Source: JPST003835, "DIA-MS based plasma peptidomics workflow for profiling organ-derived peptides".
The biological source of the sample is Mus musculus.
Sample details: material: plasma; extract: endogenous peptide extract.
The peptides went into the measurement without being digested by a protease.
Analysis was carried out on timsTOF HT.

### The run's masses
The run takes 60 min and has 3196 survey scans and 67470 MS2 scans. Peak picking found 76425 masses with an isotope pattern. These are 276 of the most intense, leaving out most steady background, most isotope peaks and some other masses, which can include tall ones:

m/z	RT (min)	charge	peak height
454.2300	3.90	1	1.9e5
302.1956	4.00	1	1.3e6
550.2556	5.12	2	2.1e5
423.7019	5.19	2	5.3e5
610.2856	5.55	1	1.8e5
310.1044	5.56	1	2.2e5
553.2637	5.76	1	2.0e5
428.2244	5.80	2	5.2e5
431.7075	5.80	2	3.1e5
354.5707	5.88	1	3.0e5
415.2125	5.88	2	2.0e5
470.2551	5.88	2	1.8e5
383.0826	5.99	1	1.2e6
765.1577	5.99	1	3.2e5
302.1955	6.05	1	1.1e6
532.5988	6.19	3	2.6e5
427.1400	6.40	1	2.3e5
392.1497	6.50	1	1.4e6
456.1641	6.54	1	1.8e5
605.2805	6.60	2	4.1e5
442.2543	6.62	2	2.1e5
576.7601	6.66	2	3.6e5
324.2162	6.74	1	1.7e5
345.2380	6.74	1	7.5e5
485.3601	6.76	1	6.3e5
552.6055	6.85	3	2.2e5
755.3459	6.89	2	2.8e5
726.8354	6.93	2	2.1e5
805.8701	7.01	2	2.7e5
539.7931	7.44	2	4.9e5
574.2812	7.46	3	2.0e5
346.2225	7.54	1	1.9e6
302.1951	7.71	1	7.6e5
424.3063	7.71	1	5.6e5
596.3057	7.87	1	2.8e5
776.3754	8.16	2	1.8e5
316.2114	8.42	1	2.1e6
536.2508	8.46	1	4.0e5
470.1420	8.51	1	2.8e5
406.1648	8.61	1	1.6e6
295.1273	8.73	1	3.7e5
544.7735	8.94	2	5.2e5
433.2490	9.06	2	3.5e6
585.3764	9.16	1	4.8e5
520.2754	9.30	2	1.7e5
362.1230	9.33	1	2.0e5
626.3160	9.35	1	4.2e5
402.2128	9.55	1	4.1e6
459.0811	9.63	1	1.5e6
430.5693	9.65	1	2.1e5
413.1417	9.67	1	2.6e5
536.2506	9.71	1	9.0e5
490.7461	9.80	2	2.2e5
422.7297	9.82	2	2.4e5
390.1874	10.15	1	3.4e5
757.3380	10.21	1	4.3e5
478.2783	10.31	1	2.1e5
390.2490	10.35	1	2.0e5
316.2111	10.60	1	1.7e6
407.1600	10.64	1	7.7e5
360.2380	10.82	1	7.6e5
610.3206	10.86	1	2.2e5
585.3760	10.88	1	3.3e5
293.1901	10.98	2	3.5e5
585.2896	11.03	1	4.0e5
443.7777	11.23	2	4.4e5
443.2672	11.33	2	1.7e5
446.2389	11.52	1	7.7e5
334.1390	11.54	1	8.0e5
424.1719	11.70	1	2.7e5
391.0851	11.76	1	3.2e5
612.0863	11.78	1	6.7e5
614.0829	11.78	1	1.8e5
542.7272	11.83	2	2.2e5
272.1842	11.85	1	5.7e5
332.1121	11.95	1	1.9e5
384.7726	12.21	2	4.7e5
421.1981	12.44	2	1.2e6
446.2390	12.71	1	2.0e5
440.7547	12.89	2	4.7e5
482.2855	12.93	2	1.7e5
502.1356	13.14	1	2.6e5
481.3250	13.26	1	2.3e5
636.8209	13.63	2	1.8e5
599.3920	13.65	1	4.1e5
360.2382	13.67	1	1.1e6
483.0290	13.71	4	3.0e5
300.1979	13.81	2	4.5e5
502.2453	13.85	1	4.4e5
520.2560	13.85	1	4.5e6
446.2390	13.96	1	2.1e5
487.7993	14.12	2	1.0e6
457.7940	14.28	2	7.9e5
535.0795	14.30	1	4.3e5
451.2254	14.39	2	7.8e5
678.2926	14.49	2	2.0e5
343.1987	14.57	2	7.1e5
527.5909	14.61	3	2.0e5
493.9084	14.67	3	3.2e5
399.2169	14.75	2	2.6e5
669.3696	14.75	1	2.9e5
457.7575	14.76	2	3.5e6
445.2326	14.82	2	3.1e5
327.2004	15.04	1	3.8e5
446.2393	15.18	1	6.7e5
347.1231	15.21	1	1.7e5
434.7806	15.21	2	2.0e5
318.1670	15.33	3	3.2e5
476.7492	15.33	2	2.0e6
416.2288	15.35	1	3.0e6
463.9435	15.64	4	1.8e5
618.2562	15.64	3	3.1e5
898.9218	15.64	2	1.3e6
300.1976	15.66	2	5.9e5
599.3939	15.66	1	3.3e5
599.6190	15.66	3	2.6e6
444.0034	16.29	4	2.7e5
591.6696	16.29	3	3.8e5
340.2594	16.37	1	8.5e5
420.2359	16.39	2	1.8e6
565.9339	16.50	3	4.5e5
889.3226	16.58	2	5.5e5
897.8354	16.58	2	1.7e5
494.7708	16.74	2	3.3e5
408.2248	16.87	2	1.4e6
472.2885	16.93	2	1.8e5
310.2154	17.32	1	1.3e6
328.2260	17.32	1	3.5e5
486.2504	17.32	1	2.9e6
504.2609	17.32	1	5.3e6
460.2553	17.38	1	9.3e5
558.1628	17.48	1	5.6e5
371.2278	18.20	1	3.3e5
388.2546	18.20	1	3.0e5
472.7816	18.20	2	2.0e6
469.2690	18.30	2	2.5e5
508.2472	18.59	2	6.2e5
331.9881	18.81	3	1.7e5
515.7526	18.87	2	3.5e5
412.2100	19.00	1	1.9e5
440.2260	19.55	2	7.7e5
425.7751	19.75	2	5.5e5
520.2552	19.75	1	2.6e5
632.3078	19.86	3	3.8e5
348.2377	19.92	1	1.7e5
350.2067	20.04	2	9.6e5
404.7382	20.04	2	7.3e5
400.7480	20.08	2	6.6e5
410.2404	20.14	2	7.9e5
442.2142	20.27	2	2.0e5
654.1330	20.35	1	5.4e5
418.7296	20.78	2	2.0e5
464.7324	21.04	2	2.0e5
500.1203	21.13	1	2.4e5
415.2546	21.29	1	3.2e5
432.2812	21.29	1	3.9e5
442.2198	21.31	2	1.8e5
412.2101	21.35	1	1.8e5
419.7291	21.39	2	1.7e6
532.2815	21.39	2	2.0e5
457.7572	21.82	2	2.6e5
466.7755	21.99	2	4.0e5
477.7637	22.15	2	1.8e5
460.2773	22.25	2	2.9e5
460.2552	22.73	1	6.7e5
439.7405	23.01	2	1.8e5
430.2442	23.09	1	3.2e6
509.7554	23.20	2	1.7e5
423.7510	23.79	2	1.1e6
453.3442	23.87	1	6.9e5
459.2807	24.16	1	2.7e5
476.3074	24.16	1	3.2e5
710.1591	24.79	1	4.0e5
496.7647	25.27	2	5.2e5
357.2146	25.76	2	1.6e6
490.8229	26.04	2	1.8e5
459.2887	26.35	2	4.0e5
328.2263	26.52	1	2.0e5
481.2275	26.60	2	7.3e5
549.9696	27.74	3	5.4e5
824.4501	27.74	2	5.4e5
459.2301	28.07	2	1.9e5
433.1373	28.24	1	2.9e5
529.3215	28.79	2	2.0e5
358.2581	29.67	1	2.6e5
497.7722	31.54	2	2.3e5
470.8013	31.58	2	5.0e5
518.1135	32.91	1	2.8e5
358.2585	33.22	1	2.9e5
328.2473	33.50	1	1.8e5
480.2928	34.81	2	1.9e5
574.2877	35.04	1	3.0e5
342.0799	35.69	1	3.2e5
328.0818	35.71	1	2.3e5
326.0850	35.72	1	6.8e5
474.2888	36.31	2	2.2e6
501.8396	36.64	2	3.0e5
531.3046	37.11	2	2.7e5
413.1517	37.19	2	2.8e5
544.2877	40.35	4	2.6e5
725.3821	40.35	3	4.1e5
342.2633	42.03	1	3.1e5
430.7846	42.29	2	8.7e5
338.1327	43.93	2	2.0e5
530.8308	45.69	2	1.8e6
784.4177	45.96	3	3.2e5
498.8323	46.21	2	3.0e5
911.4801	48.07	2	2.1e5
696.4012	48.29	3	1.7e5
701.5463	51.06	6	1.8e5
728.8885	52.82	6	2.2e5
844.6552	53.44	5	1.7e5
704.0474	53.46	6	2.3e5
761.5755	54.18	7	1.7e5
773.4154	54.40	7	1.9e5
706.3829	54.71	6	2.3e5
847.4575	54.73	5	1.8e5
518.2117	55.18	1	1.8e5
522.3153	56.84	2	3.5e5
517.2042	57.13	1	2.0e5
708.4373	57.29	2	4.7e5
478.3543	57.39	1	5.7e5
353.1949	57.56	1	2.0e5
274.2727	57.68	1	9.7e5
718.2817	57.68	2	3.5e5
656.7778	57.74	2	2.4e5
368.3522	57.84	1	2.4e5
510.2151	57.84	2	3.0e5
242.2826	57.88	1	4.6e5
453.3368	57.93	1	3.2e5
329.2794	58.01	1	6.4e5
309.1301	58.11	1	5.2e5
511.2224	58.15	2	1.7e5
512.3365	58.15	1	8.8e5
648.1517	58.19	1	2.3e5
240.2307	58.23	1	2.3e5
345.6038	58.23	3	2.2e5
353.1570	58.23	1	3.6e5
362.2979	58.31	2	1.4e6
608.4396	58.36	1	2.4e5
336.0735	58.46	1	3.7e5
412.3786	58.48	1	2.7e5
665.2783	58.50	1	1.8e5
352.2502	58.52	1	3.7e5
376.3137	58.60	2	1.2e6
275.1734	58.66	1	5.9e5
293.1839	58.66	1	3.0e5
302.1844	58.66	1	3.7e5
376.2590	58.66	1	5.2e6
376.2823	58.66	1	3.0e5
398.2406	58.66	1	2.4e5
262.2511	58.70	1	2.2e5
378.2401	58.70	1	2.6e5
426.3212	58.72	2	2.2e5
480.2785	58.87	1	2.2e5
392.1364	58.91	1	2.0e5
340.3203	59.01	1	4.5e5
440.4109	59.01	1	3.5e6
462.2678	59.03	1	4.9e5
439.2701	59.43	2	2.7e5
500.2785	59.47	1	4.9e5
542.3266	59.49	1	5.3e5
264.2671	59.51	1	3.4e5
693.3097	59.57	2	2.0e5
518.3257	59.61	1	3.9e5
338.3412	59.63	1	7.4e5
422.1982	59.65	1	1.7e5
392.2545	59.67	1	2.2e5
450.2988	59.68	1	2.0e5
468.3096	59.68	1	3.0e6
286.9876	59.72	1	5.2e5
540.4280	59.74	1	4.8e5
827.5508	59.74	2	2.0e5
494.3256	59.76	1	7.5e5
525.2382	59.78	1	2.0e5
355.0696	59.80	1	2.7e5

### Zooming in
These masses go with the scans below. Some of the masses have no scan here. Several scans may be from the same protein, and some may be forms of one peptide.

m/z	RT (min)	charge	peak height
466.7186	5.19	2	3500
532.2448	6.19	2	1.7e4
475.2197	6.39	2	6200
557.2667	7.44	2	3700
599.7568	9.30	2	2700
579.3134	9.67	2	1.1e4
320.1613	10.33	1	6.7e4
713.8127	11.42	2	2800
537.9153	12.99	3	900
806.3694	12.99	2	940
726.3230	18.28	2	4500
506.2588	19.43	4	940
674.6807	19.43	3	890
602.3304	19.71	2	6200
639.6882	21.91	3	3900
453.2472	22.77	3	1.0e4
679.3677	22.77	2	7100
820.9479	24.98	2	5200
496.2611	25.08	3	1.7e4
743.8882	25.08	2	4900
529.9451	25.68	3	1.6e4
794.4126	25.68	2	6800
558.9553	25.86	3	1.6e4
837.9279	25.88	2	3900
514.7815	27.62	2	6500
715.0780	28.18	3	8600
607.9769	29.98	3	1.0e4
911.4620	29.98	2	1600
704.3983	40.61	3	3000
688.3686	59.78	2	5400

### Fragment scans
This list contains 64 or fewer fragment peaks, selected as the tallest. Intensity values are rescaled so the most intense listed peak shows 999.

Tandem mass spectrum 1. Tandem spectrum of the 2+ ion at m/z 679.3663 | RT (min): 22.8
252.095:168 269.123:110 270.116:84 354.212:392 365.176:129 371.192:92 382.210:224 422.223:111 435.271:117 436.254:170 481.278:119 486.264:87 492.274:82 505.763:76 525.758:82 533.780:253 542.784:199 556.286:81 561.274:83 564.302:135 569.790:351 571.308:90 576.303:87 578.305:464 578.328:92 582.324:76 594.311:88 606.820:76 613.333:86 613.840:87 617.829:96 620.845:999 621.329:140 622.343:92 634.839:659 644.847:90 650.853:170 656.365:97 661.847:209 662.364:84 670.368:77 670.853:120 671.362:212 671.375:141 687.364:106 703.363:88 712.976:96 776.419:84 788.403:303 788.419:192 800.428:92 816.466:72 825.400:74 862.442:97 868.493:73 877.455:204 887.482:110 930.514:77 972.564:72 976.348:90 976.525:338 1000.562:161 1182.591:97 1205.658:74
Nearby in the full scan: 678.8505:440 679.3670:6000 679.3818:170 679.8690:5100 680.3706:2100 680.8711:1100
Peak annotations: 776.42 [y7] | 877.46 [y8 +T] | 976.53 [y9 +V] | 650.85 [y12++ +PNL] | 269.12 [b3 +GPN] | 382.21 [b4 +L] | 481.28 [b5 +V] | 582.32 [b6 +T] | 542.78 [b10++] | 578.31 [b11++ +A] | 634.84 [b12++ +L] | 371.19 [y4-H2O] | 252.10 [b3-NH3] | 365.18 [b4-NH3] | 533.78 [b10-H2O++] | 569.79 [b11-NH3++] | 354.21 [a4] | 670.37 [parent-H2O++] | 670.85 [parent-NH3++]
Call: GPNLVTRCKDALA
Certainty: 99%
Source protein: Albumin (Alb, P07724)

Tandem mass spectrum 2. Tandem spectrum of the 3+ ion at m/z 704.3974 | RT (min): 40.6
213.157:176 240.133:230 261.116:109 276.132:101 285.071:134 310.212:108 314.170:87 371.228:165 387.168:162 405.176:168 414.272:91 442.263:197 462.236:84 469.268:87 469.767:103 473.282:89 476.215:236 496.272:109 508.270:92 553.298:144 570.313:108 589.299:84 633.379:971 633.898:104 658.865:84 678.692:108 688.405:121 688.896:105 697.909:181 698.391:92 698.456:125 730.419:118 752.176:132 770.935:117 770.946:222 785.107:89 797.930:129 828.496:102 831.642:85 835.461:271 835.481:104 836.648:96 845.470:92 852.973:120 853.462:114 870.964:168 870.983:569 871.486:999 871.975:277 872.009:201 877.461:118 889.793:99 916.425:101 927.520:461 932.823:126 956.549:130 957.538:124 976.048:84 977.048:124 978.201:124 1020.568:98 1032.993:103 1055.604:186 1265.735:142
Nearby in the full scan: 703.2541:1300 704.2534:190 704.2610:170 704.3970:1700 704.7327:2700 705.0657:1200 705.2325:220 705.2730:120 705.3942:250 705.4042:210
Peak annotations: 698.46 [y6] | 956.55 [y8 +EE] | 1055.60 [y9 +V] | 1265.74 [y11 +PL] | 633.38 [y11++] | 770.94 [y13++ +FQ] | 835.46 [y14++ +E] | 870.98 [y15++ +A] | 927.52 [y16++ +L] | 977.05 [y17++ +V] | 371.23 [b4] | 442.26 [b5 +A] | 469.77 [y8-H2O++] | 688.41 [y12-H2O++] | 688.90 [y12-NH3++] | 240.13 [b3-H2O] | 553.30 [b6-H2O] | 414.27 [a5] | 698.39 [parent-H2O+++] | 310.21 [internal-PLV] | 314.17 [internal-LAE] | 387.17 [internal-EFQ-H2O] | 405.18 [internal-EFQ] | 476.22 [internal-AEFQ] | 871.49 [y15++ isotope]
Call: GTVLAEFQPLVEEPKNLVK
Certainty: 99%
Source protein: Albumin (Alb, P07724)

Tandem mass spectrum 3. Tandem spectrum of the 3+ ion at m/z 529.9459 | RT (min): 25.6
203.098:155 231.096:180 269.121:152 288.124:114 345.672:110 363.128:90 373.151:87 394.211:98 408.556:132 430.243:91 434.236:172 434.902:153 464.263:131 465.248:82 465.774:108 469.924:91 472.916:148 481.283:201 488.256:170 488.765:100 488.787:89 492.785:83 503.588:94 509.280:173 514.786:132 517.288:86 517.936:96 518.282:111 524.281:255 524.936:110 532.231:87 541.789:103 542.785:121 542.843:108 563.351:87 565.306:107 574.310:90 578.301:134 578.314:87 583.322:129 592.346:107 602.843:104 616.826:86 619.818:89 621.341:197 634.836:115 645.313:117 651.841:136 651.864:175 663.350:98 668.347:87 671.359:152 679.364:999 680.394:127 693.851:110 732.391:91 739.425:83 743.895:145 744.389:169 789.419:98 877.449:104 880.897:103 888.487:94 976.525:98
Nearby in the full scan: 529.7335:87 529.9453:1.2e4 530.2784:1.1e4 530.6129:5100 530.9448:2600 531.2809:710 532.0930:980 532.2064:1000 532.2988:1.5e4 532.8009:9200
Peak annotations: 877.45 [y8] | 976.53 [y9 +V] | 488.77 [y9++] | 434.24 [y12+++ +PNL] | 679.36 [y13++ +G] | 743.90 [y14++ +E] | 231.10 [b2 +TE] | 288.12 [b3 +G]
Call: TEGPNLVTRCKDALA
Certainty: 90%
Source protein: Albumin (Alb, P07724)

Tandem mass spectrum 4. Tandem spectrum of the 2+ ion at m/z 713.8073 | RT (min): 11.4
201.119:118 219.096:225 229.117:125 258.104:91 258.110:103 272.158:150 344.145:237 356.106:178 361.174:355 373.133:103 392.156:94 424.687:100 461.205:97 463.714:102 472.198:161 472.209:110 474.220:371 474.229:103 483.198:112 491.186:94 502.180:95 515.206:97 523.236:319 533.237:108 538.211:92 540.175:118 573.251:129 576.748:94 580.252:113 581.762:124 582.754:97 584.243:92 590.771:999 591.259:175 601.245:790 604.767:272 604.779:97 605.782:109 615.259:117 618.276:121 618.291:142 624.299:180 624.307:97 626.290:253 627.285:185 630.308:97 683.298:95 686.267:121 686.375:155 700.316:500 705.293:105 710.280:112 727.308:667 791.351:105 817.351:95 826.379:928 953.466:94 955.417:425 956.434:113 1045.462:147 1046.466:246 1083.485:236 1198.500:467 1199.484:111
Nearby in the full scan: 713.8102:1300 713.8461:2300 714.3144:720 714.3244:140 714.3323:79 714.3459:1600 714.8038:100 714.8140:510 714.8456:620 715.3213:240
Peak annotations: 219.10 [y2 +AE] | 624.30 [y5 +KNY] | 727.31 [y6 +C] | 826.38 [y7 +V] | 955.42 [y8 +E] | 1083.49 [y9 +Q] | 1198.50 [y10 +D] | 229.12 [b2 +VE] | 344.15 [b3 +D] | 472.21 [b4 +Q] | 601.25 [b5 +E] | 700.32 [b6 +V] | 1045.46 [b9 +CKN] | 523.24 [b9++] | 604.77 [b10++ +Y] | 710.28 [y6-NH3] | 533.24 [y9-H2O++] | 683.30 [b6-NH3] | 201.12 [a2] | 573.25 [a5] | 705.29 [parent-NH3++] | 258.11 [internal-QE] | 373.13 [internal-EDQ] | 502.18 [internal-EDQE]
Call: VEDQEVCKNYAE
Certainty: 98%
Source protein: Albumin (Alb, P07724)

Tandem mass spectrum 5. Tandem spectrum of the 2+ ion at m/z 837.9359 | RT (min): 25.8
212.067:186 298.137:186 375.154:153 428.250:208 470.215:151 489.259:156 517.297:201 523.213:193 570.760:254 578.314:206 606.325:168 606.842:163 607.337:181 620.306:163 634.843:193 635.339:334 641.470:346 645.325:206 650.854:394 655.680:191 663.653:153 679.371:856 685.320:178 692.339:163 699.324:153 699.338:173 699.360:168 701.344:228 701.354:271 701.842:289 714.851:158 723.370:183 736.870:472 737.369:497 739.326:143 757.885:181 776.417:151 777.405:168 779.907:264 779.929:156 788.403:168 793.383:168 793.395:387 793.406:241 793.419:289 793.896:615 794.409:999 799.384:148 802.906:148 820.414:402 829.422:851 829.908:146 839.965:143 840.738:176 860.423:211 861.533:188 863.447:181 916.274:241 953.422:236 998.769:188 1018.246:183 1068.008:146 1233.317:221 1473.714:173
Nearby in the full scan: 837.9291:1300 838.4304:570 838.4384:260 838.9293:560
Against scan 1, the neutral mass is about 317.14 Da heavier. Recurring here: that scan's y7 and y12++. Shifted by that mass, divided by the ion's charge: that scan's b4 to 699.34 (b7 here), b10++ to 701.34 (b13++ here), b11++ to 736.87 (b14++ here), b12++ to 793.41 (b15++ here).
Peak annotations: 517.30 [y5] | 620.31 [y6 +C] | 776.42 [y7 +R] | 650.85 [y12++] | 679.37 [y13++ +G] | 794.41 [y15++ +TE] | 375.15 [b4] | 699.34 [b7 +PNL] | 701.34 [b13++] | 736.87 [b14++ +A] | 793.41 [b15++ +L] | 860.42 [y8-NH3] | 692.34 [b13-H2O++] | 829.42 [parent-NH3++] | 428.25 [internal-NLVT] | 489.26 [internal-TRCK] | 701.84 [b13++ isotope] | 737.37 [b14++ isotope]
Call: STEGPNLVTRCKDALA
Certainty: 90%
Source protein: Albumin (Alb, P07724)

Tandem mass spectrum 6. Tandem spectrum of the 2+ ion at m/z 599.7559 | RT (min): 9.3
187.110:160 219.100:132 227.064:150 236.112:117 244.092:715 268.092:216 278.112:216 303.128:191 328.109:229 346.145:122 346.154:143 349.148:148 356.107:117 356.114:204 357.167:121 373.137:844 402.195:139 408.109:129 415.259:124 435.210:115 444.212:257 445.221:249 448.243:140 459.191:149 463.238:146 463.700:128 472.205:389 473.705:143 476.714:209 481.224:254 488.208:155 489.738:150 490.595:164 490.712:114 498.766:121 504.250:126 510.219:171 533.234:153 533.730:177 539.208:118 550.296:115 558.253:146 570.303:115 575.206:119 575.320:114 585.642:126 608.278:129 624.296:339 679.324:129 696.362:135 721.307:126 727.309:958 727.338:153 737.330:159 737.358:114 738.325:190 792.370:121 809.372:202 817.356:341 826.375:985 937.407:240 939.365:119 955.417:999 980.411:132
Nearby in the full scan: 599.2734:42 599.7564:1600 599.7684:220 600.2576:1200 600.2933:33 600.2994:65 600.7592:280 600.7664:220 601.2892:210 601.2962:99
Compared with scan 4, this peptide measures about 228.10 Da lighter. Shared peaks include scan 4's y2, y5, y6, y7 and y8. Shifted by that mass, divided by the ion's charge: that scan's b5 to 373.14 (b3 here), b6 to 472.21 (b4 here), b9 to 817.36 (b7 here), b10++ to 490.71 (b8++ here).
Peak annotations: 219.10 [y2 +AE] | 624.30 [y5 +KNY] | 727.31 [y6 +C] | 826.38 [y7 +V] | 955.42 [y8 +E] | 244.09 [b2 +DQ] | 373.14 [b3 +E] | 472.21 [b4 +V] | 575.21 [b5 +C] | 817.36 [b7 +KN] | 980.41 [b8 +Y] | 490.71 [b8++] | 937.41 [y8-H2O] | 533.23 [y9-H2O++] | 533.73 [y9-NH3++] | 227.06 [b2-NH3] | 356.11 [b3-NH3] | 444.21 [a4] | 278.11 [internal-NY] | 346.15 [internal-CKN] | 349.15 [internal-NYA] | 445.22 [internal-VCKN]
Call: DQEVCKNYAE
Certainty: 99%
Source protein: Albumin (Alb, P07724)

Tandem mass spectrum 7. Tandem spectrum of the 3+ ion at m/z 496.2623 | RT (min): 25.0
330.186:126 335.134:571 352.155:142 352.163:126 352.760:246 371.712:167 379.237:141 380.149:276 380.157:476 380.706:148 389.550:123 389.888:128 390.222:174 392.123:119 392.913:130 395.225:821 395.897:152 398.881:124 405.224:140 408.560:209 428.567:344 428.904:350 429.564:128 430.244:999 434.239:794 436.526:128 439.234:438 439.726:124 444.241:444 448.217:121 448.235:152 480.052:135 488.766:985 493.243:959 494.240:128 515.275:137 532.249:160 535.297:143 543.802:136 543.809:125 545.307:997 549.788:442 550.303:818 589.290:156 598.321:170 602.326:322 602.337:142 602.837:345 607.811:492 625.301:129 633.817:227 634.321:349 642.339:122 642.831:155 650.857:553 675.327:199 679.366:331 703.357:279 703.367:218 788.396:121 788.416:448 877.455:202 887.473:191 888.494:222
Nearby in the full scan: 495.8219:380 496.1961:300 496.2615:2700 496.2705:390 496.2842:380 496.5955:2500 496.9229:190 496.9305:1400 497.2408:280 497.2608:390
Compared with scan 3, this peptide measures about 101.05 Da lighter. Shared peaks include scan 3's y8, y9++ and y13++.
Peak annotations: 877.46 [y8] | 439.23 [y8++] | 488.77 [y9++ +V] | 545.31 [y10++ +L] | 602.33 [y11++ +N] | 650.86 [y12++ +P] | 679.37 [y13++ +G] | 434.24 [b8++] | 549.79 [b10++ +CK] | 642.34 [y12-NH3++] | 380.16 [b4-H2O] | 493.24 [b5-H2O] | 633.82 [b12-H2O++] | 634.32 [b12-H2O++ isotope]
Call: EGPNLVTRCKDALA
Certainty: 99%
Source protein: Albumin (Alb, P07724)

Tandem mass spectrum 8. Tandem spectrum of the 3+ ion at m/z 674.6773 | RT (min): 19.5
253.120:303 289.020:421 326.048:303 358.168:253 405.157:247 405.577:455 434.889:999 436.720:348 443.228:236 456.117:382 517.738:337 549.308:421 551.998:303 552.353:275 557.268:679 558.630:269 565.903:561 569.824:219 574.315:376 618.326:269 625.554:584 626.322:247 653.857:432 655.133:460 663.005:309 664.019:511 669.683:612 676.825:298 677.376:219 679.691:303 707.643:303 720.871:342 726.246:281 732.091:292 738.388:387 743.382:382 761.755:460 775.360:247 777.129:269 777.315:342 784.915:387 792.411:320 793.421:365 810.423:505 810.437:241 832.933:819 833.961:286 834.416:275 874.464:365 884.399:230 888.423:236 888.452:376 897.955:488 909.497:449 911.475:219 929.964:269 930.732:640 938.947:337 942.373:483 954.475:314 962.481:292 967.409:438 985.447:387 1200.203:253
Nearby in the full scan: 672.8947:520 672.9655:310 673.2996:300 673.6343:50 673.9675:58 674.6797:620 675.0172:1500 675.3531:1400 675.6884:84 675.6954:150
Peak annotations: 884.40 [y7] | 985.45 [y8 +T] | 557.27 [y9++ +K] | 832.93 [y14++] | 810.44 [b7] | 909.50 [b8 +V] | 569.82 [b10++ +KT] | 792.41 [b14++] | 967.41 [y8-H2O] | 888.45 [y15-H2O++] | 793.42 [b7-NH3] | 618.33 [b11-NH3++] | 929.96 [b16-NH3++] | 552.35 [internal-PKNLV]
Call: VEEPKNLVKTNCDLYEK
Certainty: 90%
Source protein: Albumin (Alb, P07724)

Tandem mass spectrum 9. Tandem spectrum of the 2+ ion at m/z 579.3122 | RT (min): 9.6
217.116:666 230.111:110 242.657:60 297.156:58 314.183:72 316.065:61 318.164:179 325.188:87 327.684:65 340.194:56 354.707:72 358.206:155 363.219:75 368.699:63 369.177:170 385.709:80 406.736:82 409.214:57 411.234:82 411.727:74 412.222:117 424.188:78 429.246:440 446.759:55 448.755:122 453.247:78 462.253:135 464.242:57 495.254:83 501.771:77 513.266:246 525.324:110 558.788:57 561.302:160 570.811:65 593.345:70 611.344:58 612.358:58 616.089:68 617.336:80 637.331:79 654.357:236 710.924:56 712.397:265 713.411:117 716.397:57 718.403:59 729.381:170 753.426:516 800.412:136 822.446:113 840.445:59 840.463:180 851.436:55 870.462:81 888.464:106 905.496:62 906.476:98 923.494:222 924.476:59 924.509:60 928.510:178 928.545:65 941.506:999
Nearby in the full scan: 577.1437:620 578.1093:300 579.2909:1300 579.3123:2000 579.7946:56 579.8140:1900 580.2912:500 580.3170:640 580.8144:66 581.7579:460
Peak annotations: 217.12 [y2 +PT] | 318.16 [y3 +T] | 729.38 [y7] | 800.41 [y8 +A] | 928.51 [y9 +K] | 230.11 [b2 +TQ] | 358.21 [b3 +K] | 429.25 [b4 +A] | 654.36 [b6 +PQ] | 327.68 [b6++] | 753.43 [b7 +V] | 840.46 [b8 +S] | 941.51 [b9 +T] | 340.19 [b3-H2O] | 411.23 [b4-H2O] | 412.22 [b4-NH3] | 637.33 [b6-NH3] | 368.70 [b7-NH3++] | 822.45 [b8-H2O] | 411.73 [b8-H2O++] | 923.49 [b9-H2O] | 924.48 [b9-NH3] | 462.25 [b9-H2O++] | 297.16 [internal-APQ] | 325.19 [internal-PQV] | 513.27 [internal-PQVST]
Call: TQKAPQVSTPT
Certainty: 99%
Source protein: Albumin (Alb, P07724)

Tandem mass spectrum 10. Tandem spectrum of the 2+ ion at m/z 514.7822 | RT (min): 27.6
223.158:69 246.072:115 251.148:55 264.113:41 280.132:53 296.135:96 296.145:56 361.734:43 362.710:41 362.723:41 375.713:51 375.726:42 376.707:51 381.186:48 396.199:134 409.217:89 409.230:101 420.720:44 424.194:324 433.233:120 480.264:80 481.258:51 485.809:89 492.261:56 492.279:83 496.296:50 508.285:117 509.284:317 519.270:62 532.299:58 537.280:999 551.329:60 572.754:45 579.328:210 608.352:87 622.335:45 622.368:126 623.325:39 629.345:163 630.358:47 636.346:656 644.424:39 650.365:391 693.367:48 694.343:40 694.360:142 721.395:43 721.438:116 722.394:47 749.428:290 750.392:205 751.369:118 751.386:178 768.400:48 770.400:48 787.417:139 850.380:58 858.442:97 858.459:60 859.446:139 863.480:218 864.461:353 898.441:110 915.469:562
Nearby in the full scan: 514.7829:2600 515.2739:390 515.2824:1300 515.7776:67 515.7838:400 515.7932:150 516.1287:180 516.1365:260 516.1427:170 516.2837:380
Peak annotations: 280.13 [y2 +NF] | 492.28 [y4 +LV] | 629.35 [y5 +H] | 787.42 [y7 +SA] | 858.44 [y8 +A] | 915.47 [y9 +G] | 537.28 [b6] | 650.37 [b7 +L] | 749.43 [b8 +V] | 863.48 [b9 +N] | 420.72 [y8-H2O++] | 898.44 [y9-NH3] | 519.27 [b6-H2O] | 509.28 [a6] | 622.37 [a7] | 721.44 [a8] | 296.14 [internal-SAH]
Call: IGASAHLVNF
Certainty: 99%
Source protein: Nicotinamide phosphoribosyltransferase (Nampt, Q99KQ4)

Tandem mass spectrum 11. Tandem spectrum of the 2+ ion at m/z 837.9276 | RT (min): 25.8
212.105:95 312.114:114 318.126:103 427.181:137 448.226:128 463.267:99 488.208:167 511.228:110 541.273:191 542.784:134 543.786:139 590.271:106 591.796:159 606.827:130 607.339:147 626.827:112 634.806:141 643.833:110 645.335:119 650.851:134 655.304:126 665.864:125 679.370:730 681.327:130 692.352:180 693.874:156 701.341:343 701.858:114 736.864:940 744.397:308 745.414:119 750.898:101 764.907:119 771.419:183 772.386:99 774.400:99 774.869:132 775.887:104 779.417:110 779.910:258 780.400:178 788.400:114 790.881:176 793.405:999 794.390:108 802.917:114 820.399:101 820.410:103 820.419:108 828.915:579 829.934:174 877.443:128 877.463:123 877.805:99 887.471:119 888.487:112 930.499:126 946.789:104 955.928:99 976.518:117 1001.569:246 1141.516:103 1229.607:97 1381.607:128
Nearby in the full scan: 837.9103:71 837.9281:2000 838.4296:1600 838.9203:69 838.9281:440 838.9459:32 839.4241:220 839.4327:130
Same precursor as scan 5 and at about the same time. The peaks in common include that scan's b13++, b14++, b15++, y12++ and y13++.
Peak annotations: 877.46 [y8] | 976.52 [y9 +V] | 650.85 [y12++ +PNL] | 679.37 [y13++ +G] | 318.13 [b3 +STE] | 643.83 [b12++] | 701.34 [b13++ +D] | 736.86 [b14++ +A] | 793.41 [b15++ +L] | 681.33 [b7-H2O] | 780.40 [b8-H2O] | 1141.52 [b11-NH3] | 828.92 [parent-H2O++] | 212.11 [internal-PN]
Call: STEGPNLVTRCKDALA
Certainty: 99%
Source protein: Albumin (Alb, P07724)

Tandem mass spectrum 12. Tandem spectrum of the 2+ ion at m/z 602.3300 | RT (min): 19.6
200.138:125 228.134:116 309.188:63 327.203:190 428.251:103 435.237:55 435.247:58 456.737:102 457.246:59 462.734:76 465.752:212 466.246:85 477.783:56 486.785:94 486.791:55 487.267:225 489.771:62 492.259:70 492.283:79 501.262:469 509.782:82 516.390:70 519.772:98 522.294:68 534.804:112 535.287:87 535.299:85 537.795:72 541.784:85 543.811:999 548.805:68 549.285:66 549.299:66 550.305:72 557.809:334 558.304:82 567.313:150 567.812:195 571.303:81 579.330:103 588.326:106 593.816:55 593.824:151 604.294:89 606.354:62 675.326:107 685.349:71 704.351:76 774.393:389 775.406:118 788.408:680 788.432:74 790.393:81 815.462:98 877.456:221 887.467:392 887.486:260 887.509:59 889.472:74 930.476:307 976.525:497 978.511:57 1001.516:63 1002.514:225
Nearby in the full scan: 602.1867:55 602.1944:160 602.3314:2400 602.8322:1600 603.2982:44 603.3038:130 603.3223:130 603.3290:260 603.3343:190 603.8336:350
Against scan 1, this peptide measures about 154.07 Da lighter. Shared peaks include that scan's y8 and y9. Moved by the same mass, divided by the ion's charge: that scan's b4 to 228.13 (b2 here), b5 to 327.20 (b3 here), b6 to 428.25 (b4 here), b10++ to 465.75 (b8++ here), b11++ to 501.26 (b9++ here).
Peak annotations: 877.46 [y8] | 976.53 [y9 +V] | 228.13 [b2 +NL] | 327.20 [b3 +V] | 428.25 [b4 +T] | 815.46 [b7 +RCK] | 930.48 [b8 +D] | 465.75 [b8++] | 1001.52 [b9 +A] | 501.26 [b9++] | 557.81 [b10++ +L] | 309.19 [b3-H2O] | 456.74 [b8-H2O++] | 492.26 [b9-H2O++] | 548.81 [b10-H2O++] | 549.30 [b10-NH3++] | 200.14 [a2] | 593.82 [parent-NH3++]
Call: NLVTRCKDALA
Certainty: 95%
Source protein: Albumin (Alb, P07724)

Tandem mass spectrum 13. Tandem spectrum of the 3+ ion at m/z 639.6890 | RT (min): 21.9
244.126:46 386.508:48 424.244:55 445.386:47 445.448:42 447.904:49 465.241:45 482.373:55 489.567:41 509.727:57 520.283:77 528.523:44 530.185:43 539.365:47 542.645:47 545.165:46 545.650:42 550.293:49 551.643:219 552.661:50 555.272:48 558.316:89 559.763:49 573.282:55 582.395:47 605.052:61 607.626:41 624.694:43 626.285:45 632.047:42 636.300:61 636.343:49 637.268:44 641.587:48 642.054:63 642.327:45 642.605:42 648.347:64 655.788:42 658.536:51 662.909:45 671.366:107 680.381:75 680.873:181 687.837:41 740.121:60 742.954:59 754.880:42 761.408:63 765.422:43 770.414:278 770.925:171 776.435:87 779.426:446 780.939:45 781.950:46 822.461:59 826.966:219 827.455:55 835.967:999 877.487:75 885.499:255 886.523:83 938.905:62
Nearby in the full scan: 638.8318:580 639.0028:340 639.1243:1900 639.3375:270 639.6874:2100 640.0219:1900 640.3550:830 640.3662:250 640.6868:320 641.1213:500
Peak annotations: 558.32 [y5] | 520.28 [b4] | 648.35 [b5 +Q] | 776.44 [b6 +K] | 424.24 [b7++ +A] | 680.38 [b12++] | 779.43 [b14++ +PT] | 835.97 [b15++ +L] | 885.50 [b16++ +V] | 827.46 [y8-H2O] | 671.37 [b12-H2O++] | 770.41 [b14-H2O++] | 826.97 [b15-H2O++]
Call: VRYTQKAPQVSTPTLVE
Certainty: 99%
Source protein: Albumin (Alb, P07724)

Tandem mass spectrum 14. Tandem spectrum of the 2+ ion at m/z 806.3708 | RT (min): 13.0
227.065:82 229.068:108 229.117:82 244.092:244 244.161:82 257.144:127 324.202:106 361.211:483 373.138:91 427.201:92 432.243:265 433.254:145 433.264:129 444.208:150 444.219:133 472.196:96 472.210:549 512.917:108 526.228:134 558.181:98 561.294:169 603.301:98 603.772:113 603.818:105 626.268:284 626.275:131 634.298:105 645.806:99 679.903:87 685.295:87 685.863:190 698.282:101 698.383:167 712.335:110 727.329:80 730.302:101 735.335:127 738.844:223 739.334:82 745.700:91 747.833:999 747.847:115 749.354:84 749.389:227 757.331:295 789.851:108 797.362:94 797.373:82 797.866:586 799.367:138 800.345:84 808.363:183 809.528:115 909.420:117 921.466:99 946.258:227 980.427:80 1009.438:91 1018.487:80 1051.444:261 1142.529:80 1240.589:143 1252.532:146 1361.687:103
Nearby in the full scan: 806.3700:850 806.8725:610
Compared with scan 6, the neutral mass is about 413.23 Da heavier. Recurring here: that scan's b2, b3, b4 and b8.
Peak annotations: 361.21 [y3 +KDV] | 432.24 [y4 +A] | 561.29 [y5 +E] | 909.42 [y8 +NYA] | 244.09 [b2 +DQ] | 373.14 [b3 +E] | 472.21 [b4 +V] | 980.43 [b8] | 1051.44 [b9 +A] | 526.23 [b9++] | 626.27 [b11++ +EA] | 747.83 [b13++ +KD] | 227.07 [b2-NH3] | 558.18 [b5-NH3] | 685.30 [b6-H2O] | 444.21 [a4] | 797.36 [parent-H2O++] | 797.87 [parent-NH3++] | 229.12 [internal-EV]
Call: DQEVCKNYAEAKDV
Certainty: 99%
Source protein: Albumin (Alb, P07724)

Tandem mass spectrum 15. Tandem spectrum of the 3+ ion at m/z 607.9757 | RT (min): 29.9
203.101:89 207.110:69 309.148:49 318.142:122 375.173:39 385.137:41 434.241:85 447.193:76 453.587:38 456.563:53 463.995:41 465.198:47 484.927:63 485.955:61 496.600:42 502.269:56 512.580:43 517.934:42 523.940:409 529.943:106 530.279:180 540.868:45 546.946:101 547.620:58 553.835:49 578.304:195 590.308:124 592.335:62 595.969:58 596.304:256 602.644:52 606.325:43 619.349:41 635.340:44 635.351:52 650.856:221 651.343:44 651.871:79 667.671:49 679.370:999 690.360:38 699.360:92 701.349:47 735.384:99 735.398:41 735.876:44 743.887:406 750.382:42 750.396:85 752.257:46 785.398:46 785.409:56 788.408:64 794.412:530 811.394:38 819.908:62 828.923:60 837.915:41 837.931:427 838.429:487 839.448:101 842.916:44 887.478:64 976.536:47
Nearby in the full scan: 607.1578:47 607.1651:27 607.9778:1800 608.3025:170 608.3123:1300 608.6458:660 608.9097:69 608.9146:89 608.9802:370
Against scan 5, this peptide measures about 147.05 Da heavier. The peaks in common include scan 5's y12++, y13++ and y15++.
Peak annotations: 976.54 [y9] | 650.86 [y12++ +PNL] | 679.37 [y13++ +G] | 743.89 [y14++ +E] | 794.41 [y15++ +T] | 529.94 [y15+++] | 837.93 [y16++ +S] | 465.20 [b4] | 735.38 [y14-NH3++] | 785.41 [y15-H2O++] | 828.92 [y16-H2O++] | 318.14 [b3-H2O] | 447.19 [b4-H2O] | 207.11 [a2] | 530.28 [y15+++ isotope] | 838.43 [y16++ isotope]
Call: FSTEGPNLVTRCKDALA
Certainty: 90%
Source protein: Albumin (Alb, P07724)

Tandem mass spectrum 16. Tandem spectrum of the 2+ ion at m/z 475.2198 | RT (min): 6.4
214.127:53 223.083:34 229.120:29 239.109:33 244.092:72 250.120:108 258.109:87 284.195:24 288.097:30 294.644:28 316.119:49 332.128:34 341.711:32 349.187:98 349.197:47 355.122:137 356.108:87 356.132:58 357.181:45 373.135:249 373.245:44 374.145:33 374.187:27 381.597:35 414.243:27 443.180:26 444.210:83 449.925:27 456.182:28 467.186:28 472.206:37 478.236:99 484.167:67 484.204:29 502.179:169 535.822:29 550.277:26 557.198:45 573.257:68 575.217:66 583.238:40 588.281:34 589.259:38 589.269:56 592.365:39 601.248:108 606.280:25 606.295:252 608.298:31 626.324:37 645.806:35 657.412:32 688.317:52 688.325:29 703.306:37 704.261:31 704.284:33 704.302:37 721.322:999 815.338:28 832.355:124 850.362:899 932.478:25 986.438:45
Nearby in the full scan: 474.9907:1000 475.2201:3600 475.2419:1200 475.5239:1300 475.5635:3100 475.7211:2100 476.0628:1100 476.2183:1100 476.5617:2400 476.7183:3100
Against scan 4, the neutral mass is about 477.18 Da lighter. The peaks in common include that scan's b2, b4 and b5. Moved by the same mass: scan 4's y8 to 478.24 (y4 here), y9 to 606.30 (y5 here), y10 to 721.32 (y6 here).
Peak annotations: 250.12 [y2 +CK] | 349.19 [y3 +V] | 478.24 [y4 +E] | 606.30 [y5 +Q] | 721.32 [y6 +D] | 850.36 [y7 +E] | 229.12 [b2 +VE] | 472.21 [b4 +DQ] | 601.25 [b5 +E] | 588.28 [y5-H2O] | 589.27 [y5-NH3] | 294.64 [y5-H2O++] | 703.31 [y6-H2O] | 704.28 [y6-NH3] | 832.36 [y7-H2O] | 583.24 [b5-H2O] | 444.21 [a4] | 573.26 [a5] | 244.09 [internal-DQ] | 258.11 [internal-QE] | 332.13 [internal-EVC] | 357.18 [internal-QEV] | 373.14 [internal-EDQ] | 502.18 [internal-EDQE]
Call: VEDQEVCK
Certainty: 99%
Source protein: Albumin (Alb, P07724)

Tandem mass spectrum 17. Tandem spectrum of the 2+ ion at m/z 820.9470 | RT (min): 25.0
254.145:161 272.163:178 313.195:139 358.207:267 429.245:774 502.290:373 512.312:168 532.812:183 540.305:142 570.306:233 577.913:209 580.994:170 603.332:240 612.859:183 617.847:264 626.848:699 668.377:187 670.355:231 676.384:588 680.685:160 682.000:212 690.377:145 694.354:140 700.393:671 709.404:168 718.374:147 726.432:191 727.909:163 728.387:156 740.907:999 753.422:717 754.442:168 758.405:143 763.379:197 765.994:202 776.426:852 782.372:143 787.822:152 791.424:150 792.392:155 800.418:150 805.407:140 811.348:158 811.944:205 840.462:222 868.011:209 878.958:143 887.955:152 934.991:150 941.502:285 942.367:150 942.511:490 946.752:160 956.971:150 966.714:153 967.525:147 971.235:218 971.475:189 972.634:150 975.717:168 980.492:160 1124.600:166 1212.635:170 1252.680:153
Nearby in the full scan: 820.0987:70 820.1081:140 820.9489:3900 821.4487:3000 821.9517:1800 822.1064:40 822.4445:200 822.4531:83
Against scan 9, the neutral mass is about 483.27 Da heavier. Recurring here: that scan's b3, b4, b7, b8 and b9. Shifted by that mass: scan 9's y2 to 700.39 (y7 here), y7 to 1212.64 (y12 here).
Peak annotations: 502.29 [y5] | 603.33 [y6 +T] | 700.39 [y7 +P] | 1212.64 [y12] | 358.21 [b3 +TQK] | 429.25 [b4 +A] | 753.42 [b7 +PQV] | 840.46 [b8 +S] | 941.50 [b9 +T] | 570.31 [b11++ +PT] | 1252.68 [b12 +L] | 626.85 [b12++] | 676.38 [b13++ +V] | 740.91 [b14++ +E] | 776.43 [b15++ +A] | 617.85 [b12-H2O++] | 811.94 [parent-H2O++] | 540.31 [internal-PTLVE]
Call: TQKAPQVSTPTLVEAA
Certainty: 99%
Source protein: Albumin (Alb, P07724)

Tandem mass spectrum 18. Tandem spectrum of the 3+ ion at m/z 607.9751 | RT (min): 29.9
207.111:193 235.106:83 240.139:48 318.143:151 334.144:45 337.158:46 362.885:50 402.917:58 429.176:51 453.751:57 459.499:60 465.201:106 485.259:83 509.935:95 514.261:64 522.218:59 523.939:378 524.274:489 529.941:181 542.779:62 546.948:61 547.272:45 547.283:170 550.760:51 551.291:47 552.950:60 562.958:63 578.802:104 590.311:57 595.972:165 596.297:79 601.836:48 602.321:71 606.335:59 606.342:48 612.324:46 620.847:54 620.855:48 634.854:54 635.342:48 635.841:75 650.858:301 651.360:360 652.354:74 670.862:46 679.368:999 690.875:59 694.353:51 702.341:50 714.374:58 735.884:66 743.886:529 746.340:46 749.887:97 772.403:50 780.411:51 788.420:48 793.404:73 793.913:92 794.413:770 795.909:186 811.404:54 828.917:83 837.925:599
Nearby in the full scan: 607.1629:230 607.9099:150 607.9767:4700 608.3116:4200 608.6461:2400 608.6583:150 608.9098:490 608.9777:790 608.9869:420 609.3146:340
Same precursor as scan 15 and at about the same time. The peaks in common include scan 15's b4, y12++, y13++, y14++, y15++, y15+++ and y16++.
Peak annotations: 602.32 [y11++] | 650.86 [y12++ +P] | 679.37 [y13++ +G] | 743.89 [y14++ +E] | 794.41 [y15++ +T] | 529.94 [y15+++] | 837.93 [y16++ +S] | 235.11 [b2 +FS] | 465.20 [b4 +TE] | 522.22 [b5 +G] | 670.86 [y13-NH3++] | 828.92 [y16-H2O++] | 318.14 [b3-H2O] | 207.11 [a2] | 651.36 [y12++ isotope]
Call: FSTEGPNLVTRCKDALA
Certainty: 90%
Source protein: Albumin (Alb, P07724)

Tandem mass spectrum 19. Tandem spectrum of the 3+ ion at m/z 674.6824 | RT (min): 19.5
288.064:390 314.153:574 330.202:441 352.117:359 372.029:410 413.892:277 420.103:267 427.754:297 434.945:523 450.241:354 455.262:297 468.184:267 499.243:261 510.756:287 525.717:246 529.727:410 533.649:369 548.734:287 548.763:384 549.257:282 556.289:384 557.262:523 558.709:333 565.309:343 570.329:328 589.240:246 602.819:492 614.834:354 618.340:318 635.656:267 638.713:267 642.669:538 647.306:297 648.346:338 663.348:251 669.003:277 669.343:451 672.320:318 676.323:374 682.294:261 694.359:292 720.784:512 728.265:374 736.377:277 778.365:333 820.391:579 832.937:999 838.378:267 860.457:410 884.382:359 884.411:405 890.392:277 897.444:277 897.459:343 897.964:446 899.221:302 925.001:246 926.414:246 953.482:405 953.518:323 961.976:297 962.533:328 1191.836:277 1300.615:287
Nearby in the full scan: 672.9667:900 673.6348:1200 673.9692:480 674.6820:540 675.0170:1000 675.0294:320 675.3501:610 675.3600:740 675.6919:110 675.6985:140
The same precursor as scan 8 and at about the same time. Shared peaks include scan 8's y7, y9++ and y14++.
Peak annotations: 884.38 [y7] | 557.26 [y9++ +KT] | 663.35 [y11++ +LV] | 832.94 [y14++ +PKN] | 897.46 [y15++ +E] | 961.98 [y16++ +E] | 455.26 [b8++] | 548.76 [y9-NH3++] | 953.48 [y16-NH3++] | 565.31 [b5-H2O] | 618.34 [b11-NH3++] | 669.34 [b12-H2O++] | 669.00 [parent-NH3+++] | 897.96 [y15++ isotope]
Call: VEEPKNLVKTNCDLYEK
Certainty: 90%
Source protein: Albumin (Alb, P07724)

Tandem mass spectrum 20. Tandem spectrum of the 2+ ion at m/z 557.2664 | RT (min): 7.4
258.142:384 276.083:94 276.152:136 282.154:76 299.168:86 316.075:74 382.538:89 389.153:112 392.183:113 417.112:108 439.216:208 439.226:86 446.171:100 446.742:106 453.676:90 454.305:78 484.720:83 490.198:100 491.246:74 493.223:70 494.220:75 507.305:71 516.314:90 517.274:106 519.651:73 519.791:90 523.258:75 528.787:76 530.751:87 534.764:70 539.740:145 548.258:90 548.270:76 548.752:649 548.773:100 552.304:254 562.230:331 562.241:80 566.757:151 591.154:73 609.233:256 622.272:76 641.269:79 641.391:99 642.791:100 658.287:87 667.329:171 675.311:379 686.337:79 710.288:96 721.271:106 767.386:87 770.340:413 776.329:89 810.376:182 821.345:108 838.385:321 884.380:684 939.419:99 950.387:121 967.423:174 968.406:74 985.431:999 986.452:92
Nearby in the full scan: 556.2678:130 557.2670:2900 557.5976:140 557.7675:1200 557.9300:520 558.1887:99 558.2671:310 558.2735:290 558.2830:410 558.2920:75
Peak annotations: 276.15 [y2 +EK] | 439.22 [y3 +Y] | 552.30 [y4 +L] | 667.33 [y5 +D] | 770.34 [y6 +C] | 884.38 [y7 +N] | 985.43 [y8 +T] | 493.22 [y8++] | 562.23 [b5] | 675.31 [b6 +L] | 838.39 [b7 +Y] | 967.42 [b8 +E] | 258.14 [y2-H2O] | 968.41 [y8-NH3] | 658.29 [b6-NH3] | 821.35 [b7-NH3] | 950.39 [b8-NH3] | 548.26 [parent-H2O++] | 548.75 [parent-NH3++] | 392.18 [internal-DLY] | 446.17 [internal-NCDL]
Call: KTNCDLYEK
Certainty: 99%
Source protein: Albumin (Alb, P07724)

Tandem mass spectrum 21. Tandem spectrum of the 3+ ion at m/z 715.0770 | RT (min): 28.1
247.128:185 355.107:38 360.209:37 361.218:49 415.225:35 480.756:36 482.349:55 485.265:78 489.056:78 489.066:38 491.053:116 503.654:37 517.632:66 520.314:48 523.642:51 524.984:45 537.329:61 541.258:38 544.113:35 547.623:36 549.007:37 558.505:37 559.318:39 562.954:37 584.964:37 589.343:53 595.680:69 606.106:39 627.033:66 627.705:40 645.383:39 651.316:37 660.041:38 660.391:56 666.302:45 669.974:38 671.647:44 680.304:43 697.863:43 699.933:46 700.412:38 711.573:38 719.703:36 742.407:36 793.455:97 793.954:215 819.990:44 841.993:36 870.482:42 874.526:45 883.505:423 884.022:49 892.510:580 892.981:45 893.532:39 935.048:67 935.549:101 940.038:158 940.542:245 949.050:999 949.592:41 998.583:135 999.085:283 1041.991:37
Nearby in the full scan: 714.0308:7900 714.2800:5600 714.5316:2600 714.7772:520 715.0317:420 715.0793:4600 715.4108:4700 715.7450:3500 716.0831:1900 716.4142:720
Compared with scan 13, this peptide measures about 226.16 Da heavier. Moved by the same mass, divided by the ion's charge: scan 13's b5 to 874.53 (b7 here), b7++ to 537.33 (b9++ here), b12++ to 793.46 (b14++ here), b14++ to 892.51 (b16++ here), b15++ to 949.05 (b17++ here).
Peak annotations: 247.13 [y2 +VE] | 360.21 [y3 +L] | 482.35 [b4] | 874.53 [b7 +YTQ] | 537.33 [b9++ +KA] | 793.46 [b14++] | 841.99 [b15++ +P] | 892.51 [b16++ +T] | 949.05 [b17++ +L] | 998.58 [b18++ +V] | 883.51 [b16-H2O++] | 940.04 [b17-H2O++] | 940.54 [b17-NH3++] | 999.09 [b18++ isotope]
Call: ILVRYTQKAPQVSTPTLVE
Certainty: 90%
Source protein: Albumin (Alb, P07724)

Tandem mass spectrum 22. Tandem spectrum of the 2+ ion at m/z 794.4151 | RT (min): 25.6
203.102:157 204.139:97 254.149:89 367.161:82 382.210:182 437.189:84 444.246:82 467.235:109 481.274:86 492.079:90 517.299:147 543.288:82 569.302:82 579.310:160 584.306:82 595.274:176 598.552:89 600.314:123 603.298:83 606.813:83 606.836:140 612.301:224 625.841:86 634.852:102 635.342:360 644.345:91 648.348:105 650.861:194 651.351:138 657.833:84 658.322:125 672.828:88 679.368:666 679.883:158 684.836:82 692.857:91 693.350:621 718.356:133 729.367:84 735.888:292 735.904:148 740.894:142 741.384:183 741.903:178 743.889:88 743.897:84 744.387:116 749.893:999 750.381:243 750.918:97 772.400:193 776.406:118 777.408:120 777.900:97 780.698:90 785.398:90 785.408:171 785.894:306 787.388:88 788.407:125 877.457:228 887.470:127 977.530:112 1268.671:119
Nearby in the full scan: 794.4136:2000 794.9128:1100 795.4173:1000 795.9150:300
Same neutral mass as scan 3, in a different charge state and at about the same time. Recurring here: that scan's y8, y13++ and y14++.
Peak annotations: 517.30 [y5] | 776.41 [y7 +RC] | 877.46 [y8 +T] | 650.86 [y12++] | 679.37 [y13++ +G] | 743.89 [y14++ +E] | 612.30 [b6] | 600.31 [b11++] | 657.83 [b12++ +D] | 693.35 [b13++ +A] | 749.89 [b14++ +L] | 367.16 [b4-H2O] | 595.27 [b6-NH3] | 684.84 [b13-NH3++] | 740.89 [b14-H2O++] | 741.38 [b14-NH3++] | 203.10 [a2] | 584.31 [a6] | 785.41 [parent-H2O++] | 785.89 [parent-NH3++] | 382.21 [internal-GPNL] | 744.39 [y14++ isotope]
Call: TEGPNLVTRCKDALA
Certainty: 99%
Source protein: Albumin (Alb, P07724)

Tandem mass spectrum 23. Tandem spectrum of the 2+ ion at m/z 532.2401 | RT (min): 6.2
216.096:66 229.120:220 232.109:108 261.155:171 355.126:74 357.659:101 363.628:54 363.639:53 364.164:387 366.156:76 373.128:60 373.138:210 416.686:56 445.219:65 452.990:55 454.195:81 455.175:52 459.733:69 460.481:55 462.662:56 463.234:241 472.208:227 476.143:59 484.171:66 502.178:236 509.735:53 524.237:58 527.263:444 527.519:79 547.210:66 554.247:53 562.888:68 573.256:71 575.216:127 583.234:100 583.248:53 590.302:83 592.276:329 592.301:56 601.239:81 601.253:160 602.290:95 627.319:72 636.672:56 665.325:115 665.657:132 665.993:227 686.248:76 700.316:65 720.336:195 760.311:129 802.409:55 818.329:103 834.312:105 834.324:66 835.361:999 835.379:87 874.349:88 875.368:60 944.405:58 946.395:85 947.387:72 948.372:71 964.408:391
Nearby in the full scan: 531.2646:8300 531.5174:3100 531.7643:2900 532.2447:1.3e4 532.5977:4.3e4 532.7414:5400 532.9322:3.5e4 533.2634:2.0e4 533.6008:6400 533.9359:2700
Relative to scan 16, the neutral mass is about 114.04 Da heavier. Recurring here: that scan's b2, b4 and b5. Moved by the same mass: that scan's y2 to 364.16 (y3 here), y3 to 463.23 (y4 here), y4 to 592.28 (y5 here), y5 to 720.34 (y6 here), y6 to 835.36 (y7 here).
Peak annotations: 261.16 [y2 +KN] | 364.16 [y3 +C] | 463.23 [y4 +V] | 592.28 [y5 +E] | 720.34 [y6 +Q] | 835.36 [y7 +D] | 964.41 [y8 +E] | 229.12 [b2 +VE] | 472.21 [b4 +DQ] | 601.25 [b5 +E] | 700.32 [b6 +V] | 818.33 [y7-NH3] | 946.40 [y8-H2O] | 947.39 [y8-NH3] | 454.20 [b4-H2O] | 455.18 [b4-NH3] | 583.23 [b5-H2O] | 573.26 [a5] | 355.13 [internal-EDQ-H2O] | 373.14 [internal-EDQ] | 502.18 [internal-EDQE]
Call: VEDQEVCKN
Certainty: 99%
Source protein: Albumin (Alb, P07724)

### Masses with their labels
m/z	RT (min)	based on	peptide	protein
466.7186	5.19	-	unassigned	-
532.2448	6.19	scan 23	VEDQEVCKN	Alb
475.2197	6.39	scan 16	VEDQEVCK	Alb
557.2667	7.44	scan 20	KTNCDLYEK	Alb
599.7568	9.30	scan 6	DQEVCKNYAE	Alb
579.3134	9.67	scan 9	TQKAPQVSTPT	Alb
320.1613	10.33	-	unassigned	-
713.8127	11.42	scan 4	VEDQEVCKNYAE	Alb
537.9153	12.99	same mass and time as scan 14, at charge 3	DQEVCKNYAEAKDV	Alb
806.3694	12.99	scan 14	DQEVCKNYAEAKDV	Alb
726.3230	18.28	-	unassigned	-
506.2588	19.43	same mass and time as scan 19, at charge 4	VEEPKNLVKTNCDLYEK	Alb
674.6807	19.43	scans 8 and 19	VEEPKNLVKTNCDLYEK	Alb
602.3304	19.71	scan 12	NLVTRCKDALA	Alb
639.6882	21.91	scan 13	VRYTQKAPQVSTPTLVE	Alb
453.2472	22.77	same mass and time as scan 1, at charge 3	GPNLVTRCKDALA	Alb
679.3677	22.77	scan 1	GPNLVTRCKDALA	Alb
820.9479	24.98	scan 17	TQKAPQVSTPTLVEAA	Alb
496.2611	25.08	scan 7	EGPNLVTRCKDALA	Alb
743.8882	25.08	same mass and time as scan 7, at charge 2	EGPNLVTRCKDALA	Alb
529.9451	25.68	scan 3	TEGPNLVTRCKDALA	Alb
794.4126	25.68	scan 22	TEGPNLVTRCKDALA	Alb
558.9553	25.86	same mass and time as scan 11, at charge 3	STEGPNLVTRCKDALA	Alb
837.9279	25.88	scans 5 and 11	STEGPNLVTRCKDALA	Alb
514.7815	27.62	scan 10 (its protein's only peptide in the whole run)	IGASAHLVNF	Nampt (rests on one peptide)
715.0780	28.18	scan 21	ILVRYTQKAPQVSTPTLVE	Alb
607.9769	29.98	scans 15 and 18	FSTEGPNLVTRCKDALA	Alb
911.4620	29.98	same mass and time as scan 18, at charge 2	FSTEGPNLVTRCKDALA	Alb
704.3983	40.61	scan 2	GTVLAEFQPLVEEPKNLVK	Alb
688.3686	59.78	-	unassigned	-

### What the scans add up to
- Scans 1, 2, 3, 4, 5, 6, 7, 8, 9, 11, 12, 13, 14, 15, 16, 17, 18, 19, 20, 21, 22 and 23: 18 peptides of Albumin (Alb, P07724). These scans cover residues 334-349, 395-421, 431-451 and 592-608 of its 608 residues.